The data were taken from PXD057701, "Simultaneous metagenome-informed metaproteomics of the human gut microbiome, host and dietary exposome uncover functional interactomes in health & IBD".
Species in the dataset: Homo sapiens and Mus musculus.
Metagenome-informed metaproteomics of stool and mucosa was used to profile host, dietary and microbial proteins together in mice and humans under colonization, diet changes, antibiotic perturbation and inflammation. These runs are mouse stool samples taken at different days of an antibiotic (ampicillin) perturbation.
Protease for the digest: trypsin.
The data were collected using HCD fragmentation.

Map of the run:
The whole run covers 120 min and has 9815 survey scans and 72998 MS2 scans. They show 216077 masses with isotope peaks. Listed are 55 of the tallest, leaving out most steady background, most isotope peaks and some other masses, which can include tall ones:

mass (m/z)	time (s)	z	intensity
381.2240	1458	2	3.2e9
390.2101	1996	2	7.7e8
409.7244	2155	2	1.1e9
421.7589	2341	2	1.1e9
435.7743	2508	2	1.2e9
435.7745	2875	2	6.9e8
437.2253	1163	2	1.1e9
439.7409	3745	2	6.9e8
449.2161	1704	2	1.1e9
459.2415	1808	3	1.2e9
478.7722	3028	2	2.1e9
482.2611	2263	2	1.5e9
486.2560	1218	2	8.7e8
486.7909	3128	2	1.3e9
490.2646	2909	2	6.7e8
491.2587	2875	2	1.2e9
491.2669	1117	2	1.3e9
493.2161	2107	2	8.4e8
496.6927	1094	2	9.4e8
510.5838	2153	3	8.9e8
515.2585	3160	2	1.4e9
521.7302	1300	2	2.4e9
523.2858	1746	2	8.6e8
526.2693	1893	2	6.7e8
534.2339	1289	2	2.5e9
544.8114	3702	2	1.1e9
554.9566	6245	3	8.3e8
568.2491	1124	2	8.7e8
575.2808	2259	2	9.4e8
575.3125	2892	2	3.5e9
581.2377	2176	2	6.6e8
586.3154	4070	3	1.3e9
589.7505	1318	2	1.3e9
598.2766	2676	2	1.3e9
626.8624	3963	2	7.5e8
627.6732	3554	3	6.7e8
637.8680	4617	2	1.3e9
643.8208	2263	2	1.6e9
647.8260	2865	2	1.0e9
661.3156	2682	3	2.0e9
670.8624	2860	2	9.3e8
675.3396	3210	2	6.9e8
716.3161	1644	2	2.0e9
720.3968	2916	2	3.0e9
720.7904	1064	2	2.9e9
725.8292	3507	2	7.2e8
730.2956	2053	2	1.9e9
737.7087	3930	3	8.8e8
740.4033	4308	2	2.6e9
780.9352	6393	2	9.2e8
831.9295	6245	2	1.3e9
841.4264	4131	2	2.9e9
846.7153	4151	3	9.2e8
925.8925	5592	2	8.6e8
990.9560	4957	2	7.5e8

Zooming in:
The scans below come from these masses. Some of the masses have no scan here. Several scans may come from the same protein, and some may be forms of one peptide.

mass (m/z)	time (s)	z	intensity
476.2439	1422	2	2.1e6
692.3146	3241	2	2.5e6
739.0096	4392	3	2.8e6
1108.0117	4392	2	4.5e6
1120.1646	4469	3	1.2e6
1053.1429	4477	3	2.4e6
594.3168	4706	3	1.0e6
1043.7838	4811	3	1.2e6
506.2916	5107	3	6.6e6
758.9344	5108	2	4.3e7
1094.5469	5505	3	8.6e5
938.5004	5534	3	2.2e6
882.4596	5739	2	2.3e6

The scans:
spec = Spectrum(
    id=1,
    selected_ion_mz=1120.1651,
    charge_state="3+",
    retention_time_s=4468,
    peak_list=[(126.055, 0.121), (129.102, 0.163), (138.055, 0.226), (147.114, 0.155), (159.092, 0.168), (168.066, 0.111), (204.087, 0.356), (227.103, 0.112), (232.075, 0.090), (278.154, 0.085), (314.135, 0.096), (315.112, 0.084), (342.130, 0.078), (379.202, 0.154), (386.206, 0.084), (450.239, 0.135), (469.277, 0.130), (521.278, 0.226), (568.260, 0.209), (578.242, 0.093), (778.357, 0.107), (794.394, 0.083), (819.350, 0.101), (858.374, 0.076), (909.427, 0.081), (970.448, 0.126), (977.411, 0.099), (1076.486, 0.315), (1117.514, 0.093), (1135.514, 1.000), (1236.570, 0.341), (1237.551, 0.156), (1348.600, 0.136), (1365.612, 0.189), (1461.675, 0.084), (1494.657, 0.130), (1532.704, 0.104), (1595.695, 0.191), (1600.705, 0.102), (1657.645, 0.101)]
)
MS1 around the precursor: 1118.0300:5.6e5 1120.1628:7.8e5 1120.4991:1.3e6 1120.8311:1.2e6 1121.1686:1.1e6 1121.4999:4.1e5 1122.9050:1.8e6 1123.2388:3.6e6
ID: TKC(cam)DQWSAVSGGALAC(cam)ATEETPEDC(cam)IAATMK
Certainty: very high, 99%
Fragment annotation:
147.11: y1
278.15: y2
379.20: y3
450.24: y4
521.28: y5
794.39: y7
909.43: y8
1135.51: y10
568.26: y10(2+)
1236.57: y11
1365.61: y12
1494.66: y13
1595.70: y14
819.35: b6
977.41: b8
1076.49: b9
1348.60: b13
1461.68: b14
1532.70: b15
129.10: y1-H2O
1117.51: y10-H2O
227.10: PE internal
232.08: AC(cam) internal
342.13: PED internal
159.09: W immonium

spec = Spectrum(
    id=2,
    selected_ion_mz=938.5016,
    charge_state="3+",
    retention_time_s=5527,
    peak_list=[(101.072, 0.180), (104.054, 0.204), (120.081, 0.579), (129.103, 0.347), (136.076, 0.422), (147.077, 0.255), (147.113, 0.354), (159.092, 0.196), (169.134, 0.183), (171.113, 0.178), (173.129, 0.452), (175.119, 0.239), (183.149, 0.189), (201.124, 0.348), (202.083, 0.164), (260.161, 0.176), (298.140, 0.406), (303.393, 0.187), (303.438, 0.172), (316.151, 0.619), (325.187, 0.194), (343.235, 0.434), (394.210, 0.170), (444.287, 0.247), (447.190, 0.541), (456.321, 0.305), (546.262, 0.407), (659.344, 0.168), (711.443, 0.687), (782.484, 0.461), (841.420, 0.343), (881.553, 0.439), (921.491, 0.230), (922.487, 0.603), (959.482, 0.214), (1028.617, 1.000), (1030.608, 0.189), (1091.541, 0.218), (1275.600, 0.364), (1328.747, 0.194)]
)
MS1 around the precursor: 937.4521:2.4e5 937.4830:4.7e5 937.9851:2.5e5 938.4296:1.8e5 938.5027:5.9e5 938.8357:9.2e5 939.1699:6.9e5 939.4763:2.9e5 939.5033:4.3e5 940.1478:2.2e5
ID: DSLMVLSDKN(deam)GNPLNSVFVAPAVTPVK
Certainty: moderate, 70%
Other candidates: DSLMVLSDKNGN(deam)PLNSVFVAPAVTPVK (very low, 15%)
The doubt is over which residue is modified.
Fragment annotation (first sequence):
147.11: y1
343.24: y3
444.29: y4
711.44: y7
782.48: y8
881.55: y9
1028.62: y10
1328.75: y13
316.15: b3
447.19: b4
546.26: b5
659.34: b6
1275.60: b12
129.10: y1-H2O
298.14: b3-H2O
1091.54: b21-H2O(2+)
171.11: VA internal
173.13: SL-CO internal
201.12: SL internal
202.08: NS internal
325.19: NPL internal
104.05: M immonium
120.08: F immonium

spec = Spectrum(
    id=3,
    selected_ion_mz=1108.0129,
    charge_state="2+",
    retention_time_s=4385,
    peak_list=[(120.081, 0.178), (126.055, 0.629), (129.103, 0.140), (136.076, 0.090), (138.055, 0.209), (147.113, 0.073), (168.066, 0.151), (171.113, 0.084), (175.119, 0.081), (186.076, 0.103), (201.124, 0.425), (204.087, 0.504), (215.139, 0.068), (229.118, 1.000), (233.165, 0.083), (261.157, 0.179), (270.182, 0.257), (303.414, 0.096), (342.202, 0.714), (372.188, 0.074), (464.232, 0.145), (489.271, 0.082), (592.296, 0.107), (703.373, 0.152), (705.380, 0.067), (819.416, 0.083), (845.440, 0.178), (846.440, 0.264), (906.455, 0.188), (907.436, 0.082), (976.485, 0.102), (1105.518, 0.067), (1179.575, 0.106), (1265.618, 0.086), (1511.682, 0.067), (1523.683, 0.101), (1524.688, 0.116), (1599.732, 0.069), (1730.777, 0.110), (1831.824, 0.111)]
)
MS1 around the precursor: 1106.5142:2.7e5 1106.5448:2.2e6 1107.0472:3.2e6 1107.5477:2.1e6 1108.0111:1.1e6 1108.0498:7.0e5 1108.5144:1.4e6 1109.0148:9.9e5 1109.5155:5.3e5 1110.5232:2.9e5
ID: DLLFSDDTEC(cam)LSNLQN(hexnac)K
Certainty: high, 85%
Fragment annotation:
147.11: y1
464.23: y2
592.30: y3
705.38: y4
819.42: y5
906.46: y6
1179.58: y8
1524.69: y11
229.12: b2
342.20: b3
489.27: b4
129.10: y1-H2O
201.12: a2
120.08: F immonium

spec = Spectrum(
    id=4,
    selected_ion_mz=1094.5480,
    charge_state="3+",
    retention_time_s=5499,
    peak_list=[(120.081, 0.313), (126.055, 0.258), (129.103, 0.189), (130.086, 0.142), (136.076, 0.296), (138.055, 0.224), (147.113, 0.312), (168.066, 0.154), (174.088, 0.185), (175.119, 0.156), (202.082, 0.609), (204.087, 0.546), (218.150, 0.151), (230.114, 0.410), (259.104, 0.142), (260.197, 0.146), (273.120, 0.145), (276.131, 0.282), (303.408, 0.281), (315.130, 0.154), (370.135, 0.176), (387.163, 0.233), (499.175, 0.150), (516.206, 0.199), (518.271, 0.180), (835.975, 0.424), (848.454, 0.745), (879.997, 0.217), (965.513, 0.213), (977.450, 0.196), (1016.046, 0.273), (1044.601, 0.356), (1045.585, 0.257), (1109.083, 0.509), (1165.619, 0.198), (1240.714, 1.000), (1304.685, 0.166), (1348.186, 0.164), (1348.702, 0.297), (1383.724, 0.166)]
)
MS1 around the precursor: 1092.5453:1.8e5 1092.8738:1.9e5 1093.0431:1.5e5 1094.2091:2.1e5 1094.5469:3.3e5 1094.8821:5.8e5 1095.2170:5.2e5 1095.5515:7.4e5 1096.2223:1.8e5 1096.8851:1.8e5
ID: NSGQEASFMIWTGDSPPHVPVPELSTGTVIK
Certainty: very high, 99%
Fragment annotation:
147.11: y1
260.20: y2
1044.60: y10
1240.71: y12
835.98: y16(2+)
965.51: y19(2+)
1016.05: y20(2+)
1109.08: y21(2+)
1165.62: y22(2+)
1304.69: y24(2+)
1348.19: y25(2+)
1383.72: y26(2+)
202.08: b2
259.10: b3
387.16: b4
516.21: b5
129.10: y1-H2O
130.09: y1-NH3
370.14: b4-NH3
499.18: b5-NH3
174.09: a2
273.12: SGQ internal
315.13: GQE internal
120.08: F immonium

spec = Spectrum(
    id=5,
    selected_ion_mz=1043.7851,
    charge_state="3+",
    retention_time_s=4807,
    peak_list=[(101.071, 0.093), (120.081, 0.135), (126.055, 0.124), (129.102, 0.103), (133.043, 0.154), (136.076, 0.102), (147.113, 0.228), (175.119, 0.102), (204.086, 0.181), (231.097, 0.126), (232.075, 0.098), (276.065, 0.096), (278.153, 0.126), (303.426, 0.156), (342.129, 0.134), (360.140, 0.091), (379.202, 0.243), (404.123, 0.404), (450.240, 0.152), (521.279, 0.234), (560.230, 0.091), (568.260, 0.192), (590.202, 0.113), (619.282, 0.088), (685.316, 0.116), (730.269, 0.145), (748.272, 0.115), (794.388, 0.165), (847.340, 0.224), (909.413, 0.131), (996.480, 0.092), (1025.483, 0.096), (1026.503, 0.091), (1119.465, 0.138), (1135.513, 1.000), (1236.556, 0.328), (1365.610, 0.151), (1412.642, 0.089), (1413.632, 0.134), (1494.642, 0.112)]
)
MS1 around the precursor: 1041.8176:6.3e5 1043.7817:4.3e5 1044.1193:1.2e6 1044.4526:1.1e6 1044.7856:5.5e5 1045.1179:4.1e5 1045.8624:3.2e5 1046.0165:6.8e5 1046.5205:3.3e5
Compared with scan 1, this peptide measures about 229.14 Da lighter. Shared peaks include scan 1's y5, y7, y8, y10, y10(2+), y11, y12 and y13. Moved by the same mass: that scan's b6 to 590.20 (b4 here), b8 to 748.27 (b6 here), b9 to 847.34 (b7 here), b13 to 1119.47 (b11 here).
ID: C(cam)DQWSAVSGGALAC(cam)ATEETPEDC(cam)IAATMK
Certainty: very high, 99%
Fragment annotation:
147.11: y1
278.15: y2
379.20: y3
450.24: y4
521.28: y5
794.39: y7
909.41: y8
1135.51: y10
568.26: y10(2+)
1236.56: y11
1365.61: y12
1494.64: y13
276.07: b2
404.12: b3
590.20: b4
748.27: b6
847.34: b7
1119.47: b11
129.10: y1-H2O
730.27: b6-H2O
133.04: a1
231.10: TE internal
232.08: AC(cam) internal
342.13: PED internal
360.14: TEE internal
101.07: Q immonium

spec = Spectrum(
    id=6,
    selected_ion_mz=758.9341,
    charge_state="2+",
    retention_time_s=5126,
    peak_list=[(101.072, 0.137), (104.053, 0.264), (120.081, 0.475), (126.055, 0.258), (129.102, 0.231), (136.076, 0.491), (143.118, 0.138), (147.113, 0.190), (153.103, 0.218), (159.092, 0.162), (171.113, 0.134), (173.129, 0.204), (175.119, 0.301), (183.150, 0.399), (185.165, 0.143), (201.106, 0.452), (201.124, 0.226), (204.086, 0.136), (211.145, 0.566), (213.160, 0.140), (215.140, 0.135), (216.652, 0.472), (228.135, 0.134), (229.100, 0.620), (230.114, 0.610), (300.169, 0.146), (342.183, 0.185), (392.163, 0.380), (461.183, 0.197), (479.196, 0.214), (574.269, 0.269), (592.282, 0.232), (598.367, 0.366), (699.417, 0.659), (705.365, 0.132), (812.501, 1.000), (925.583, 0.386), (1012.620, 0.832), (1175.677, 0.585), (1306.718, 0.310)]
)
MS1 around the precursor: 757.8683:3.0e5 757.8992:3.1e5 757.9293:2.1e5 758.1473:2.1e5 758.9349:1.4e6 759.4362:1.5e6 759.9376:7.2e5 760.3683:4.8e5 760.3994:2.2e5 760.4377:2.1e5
ID: IPMYSIITPNVLR
Certainty: very high, 99%
Fragment annotation:
175.12: y1
598.37: y5
699.42: y6
812.50: y7
925.58: y8
1012.62: y9
1175.68: y10
1306.72: y11
211.15: b2
342.18: b3
592.28: b5
705.37: b6
574.27: b5-H2O
183.15: a2
173.13: SI-CO internal
185.17: VL-CO internal
201.11: PM-CO internal
201.12: SI internal
213.16: VL internal
215.14: IT internal
229.10: PM internal
392.16: PMY internal
479.20: PMYS internal
104.05: M immonium
136.08: Y immonium

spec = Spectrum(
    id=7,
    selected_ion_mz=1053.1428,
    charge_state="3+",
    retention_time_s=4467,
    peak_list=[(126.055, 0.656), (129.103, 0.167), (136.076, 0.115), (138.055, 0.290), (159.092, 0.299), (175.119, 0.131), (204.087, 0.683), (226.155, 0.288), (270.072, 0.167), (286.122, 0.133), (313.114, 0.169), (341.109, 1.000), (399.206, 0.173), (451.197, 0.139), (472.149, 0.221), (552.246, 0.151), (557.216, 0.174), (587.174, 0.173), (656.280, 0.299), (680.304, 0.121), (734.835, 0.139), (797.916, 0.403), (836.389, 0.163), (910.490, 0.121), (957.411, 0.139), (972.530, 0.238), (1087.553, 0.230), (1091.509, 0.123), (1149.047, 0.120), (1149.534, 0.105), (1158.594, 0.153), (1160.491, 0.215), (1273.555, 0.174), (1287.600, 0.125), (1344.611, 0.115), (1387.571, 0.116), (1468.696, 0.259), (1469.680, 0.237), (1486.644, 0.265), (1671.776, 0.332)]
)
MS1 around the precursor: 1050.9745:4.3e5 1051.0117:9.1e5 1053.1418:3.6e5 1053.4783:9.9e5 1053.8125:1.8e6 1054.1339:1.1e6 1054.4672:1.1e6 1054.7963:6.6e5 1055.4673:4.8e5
ID: SC(cam)HTAVGTSEGWNVPMGLIYN(hexnac)QTGSC(cam)K
Certainty: low, 40%
Fragment annotation:
451.20: y4
552.25: y5
680.30: y6
1160.49: y8
1671.78: y13
836.39: y13(2+)
557.22: b5
656.28: b6
1387.57: b13
1486.64: b14
129.10: y1-H2O
286.12: PMG internal
399.21: PMGL internal
136.08: Y immonium
159.09: W immonium

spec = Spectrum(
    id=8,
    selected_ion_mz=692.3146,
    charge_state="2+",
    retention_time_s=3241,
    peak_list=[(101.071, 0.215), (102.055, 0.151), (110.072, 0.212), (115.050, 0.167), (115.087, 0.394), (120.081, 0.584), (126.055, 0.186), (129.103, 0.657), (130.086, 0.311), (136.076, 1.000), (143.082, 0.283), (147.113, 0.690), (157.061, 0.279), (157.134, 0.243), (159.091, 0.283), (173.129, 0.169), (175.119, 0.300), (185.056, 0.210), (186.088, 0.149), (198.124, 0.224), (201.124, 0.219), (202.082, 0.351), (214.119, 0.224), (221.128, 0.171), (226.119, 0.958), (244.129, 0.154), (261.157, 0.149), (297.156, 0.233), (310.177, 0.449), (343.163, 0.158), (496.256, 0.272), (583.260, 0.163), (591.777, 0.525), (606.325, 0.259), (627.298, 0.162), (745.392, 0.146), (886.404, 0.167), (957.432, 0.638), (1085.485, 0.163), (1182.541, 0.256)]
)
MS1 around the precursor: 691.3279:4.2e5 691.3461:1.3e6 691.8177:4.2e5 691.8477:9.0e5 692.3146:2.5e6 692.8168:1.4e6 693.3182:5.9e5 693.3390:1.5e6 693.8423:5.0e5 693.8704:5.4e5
ID: SNPQAQMMWYK
Certainty: very high, 99%
Fragment annotation:
147.11: y1
310.18: y2
496.26: y3
627.30: y4
886.40: y6
957.43: y7
1085.49: y8
1182.54: y9
591.78: y9(2+)
202.08: b2
129.10: y1-H2O
130.09: y1-NH3
583.26: y9-NH3(2+)
185.06: b2-NH3
198.12: PQ-CO internal
226.12: PQ internal
297.16: PQA internal
101.07: Q immonium
136.08: Y immonium
159.09: W immonium

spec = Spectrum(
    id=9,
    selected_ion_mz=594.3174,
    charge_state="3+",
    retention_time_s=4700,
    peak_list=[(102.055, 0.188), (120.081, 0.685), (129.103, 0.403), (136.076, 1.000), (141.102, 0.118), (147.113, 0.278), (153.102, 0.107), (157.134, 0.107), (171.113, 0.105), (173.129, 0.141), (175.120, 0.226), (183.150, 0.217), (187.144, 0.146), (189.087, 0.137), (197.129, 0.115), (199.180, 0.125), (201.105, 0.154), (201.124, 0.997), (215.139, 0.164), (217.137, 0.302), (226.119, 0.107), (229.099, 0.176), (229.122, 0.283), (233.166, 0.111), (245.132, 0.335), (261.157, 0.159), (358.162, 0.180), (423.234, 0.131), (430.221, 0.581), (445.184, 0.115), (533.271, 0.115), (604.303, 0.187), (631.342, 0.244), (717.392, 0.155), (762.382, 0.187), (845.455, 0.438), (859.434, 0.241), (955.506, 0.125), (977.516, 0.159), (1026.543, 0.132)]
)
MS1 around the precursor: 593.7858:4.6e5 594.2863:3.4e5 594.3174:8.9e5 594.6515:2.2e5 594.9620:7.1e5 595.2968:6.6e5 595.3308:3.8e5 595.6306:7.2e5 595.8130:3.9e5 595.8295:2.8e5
ID: no reliable match

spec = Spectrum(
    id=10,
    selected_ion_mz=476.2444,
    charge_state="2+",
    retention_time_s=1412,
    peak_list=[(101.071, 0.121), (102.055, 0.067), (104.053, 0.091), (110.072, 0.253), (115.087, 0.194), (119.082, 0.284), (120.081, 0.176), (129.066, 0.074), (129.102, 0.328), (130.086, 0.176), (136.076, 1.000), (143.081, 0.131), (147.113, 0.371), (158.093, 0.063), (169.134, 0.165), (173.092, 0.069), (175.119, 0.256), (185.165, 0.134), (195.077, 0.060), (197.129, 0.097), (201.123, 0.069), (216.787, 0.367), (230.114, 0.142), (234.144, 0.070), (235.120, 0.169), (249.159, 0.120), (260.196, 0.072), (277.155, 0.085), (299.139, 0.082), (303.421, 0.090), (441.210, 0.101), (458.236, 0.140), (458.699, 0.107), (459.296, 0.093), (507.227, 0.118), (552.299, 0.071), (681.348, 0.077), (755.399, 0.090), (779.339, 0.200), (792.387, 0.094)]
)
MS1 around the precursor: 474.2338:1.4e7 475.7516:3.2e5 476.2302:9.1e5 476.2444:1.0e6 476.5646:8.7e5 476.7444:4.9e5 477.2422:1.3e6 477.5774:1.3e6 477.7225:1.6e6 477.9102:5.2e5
ID: AAQEEYIK
Certainty: high, 85%
Fragment annotation:
147.11: y1
260.20: y2
552.30: y4
681.35: y5
143.08: b2
129.10: y1-H2O
130.09: y1-NH3
792.39: y6-NH3
115.09: a2
101.07: Q immonium
102.06: E immonium
136.08: Y immonium

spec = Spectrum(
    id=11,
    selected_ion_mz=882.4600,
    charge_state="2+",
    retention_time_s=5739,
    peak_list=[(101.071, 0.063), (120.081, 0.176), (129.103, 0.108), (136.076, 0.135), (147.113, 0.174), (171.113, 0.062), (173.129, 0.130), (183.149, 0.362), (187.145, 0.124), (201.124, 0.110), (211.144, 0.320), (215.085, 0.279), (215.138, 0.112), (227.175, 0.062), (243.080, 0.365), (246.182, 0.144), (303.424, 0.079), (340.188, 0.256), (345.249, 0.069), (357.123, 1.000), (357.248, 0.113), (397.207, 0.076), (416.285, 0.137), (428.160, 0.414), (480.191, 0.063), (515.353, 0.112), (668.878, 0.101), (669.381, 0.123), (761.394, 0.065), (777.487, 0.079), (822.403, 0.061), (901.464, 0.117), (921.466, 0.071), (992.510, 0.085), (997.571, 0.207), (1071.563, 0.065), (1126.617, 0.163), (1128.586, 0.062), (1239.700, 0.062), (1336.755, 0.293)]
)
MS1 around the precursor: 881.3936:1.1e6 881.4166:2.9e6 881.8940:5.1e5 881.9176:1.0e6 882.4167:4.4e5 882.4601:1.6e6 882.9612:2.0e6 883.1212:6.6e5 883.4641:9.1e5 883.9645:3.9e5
ID: C(pyrocam)VNAPLEGYYVVAVVK
Certainty: moderate, 75%
Fragment annotation:
147.11: y1
246.18: y2
345.25: y3
416.29: y4
515.35: y5
777.49: y7
997.57: y9
1126.62: y10
1239.70: y11
1336.76: y12
668.88: y12(2+)
243.08: b2
357.12: b3
428.16: b4
129.10: y1-H2O
215.09: a2
171.11: VA internal
183.15: PL-CO internal
211.14: PL internal
340.19: PLE internal
397.21: PLEG internal
136.08: Y immonium
669.38: y12(2+)+i

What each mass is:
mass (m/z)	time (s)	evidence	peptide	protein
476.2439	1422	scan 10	AAQEEYIK	Aldoa
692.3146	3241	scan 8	SNPQAQMMWYK	Tmigd1
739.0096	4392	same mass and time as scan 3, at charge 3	DLLFSDDTEC(cam)LSNLQN(hexnac)K	Inhca
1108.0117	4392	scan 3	DLLFSDDTEC(cam)LSNLQN(hexnac)K	Inhca
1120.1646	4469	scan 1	TKC(cam)DQWSAVSGGALAC(cam)ATEETPEDC(cam)IAATMK	Inhca
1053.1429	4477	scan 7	SC(cam)HTAVGTSEGWNVPMGLIYN(hexnac)QTGSC(cam)K (only a guess)	Inhca, if the peptide is right
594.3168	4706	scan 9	no label	-
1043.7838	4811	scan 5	C(cam)DQWSAVSGGALAC(cam)ATEETPEDC(cam)IAATMK	Inhca
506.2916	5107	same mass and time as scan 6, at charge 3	IPMYSIITPNVLR	C3
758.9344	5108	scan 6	IPMYSIITPNVLR	C3
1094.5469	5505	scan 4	NSGQEASFMIWTGDSPPHVPVPELSTGTVIK	Smpdl3a
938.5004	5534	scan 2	DSLMVLSDKN(deam)GNPLNSVFVAPAVTPVK (site uncertain)	Smpdl3a
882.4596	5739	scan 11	C(pyrocam)VNAPLEGYYVVAVVK (uncertain)	Inhca, if the peptide is right

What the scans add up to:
- Scans 1, 3 and 5: 3 peptides of Inhibitor of carbonic anhydrase (Inhca, Q9DBD0, Mus musculus). These scans cover residues 366-396 and 649-665 of its 700 residues. Scans 7 and 11 may belong here too.
- Scans 2 and 4: 2 peptides of Cyclic GMP-AMP phosphodiesterase SMPDL3A (Smpdl3a, P70158, Mus musculus). These scans cover residues 94-124 and 294-320 of its 445 residues.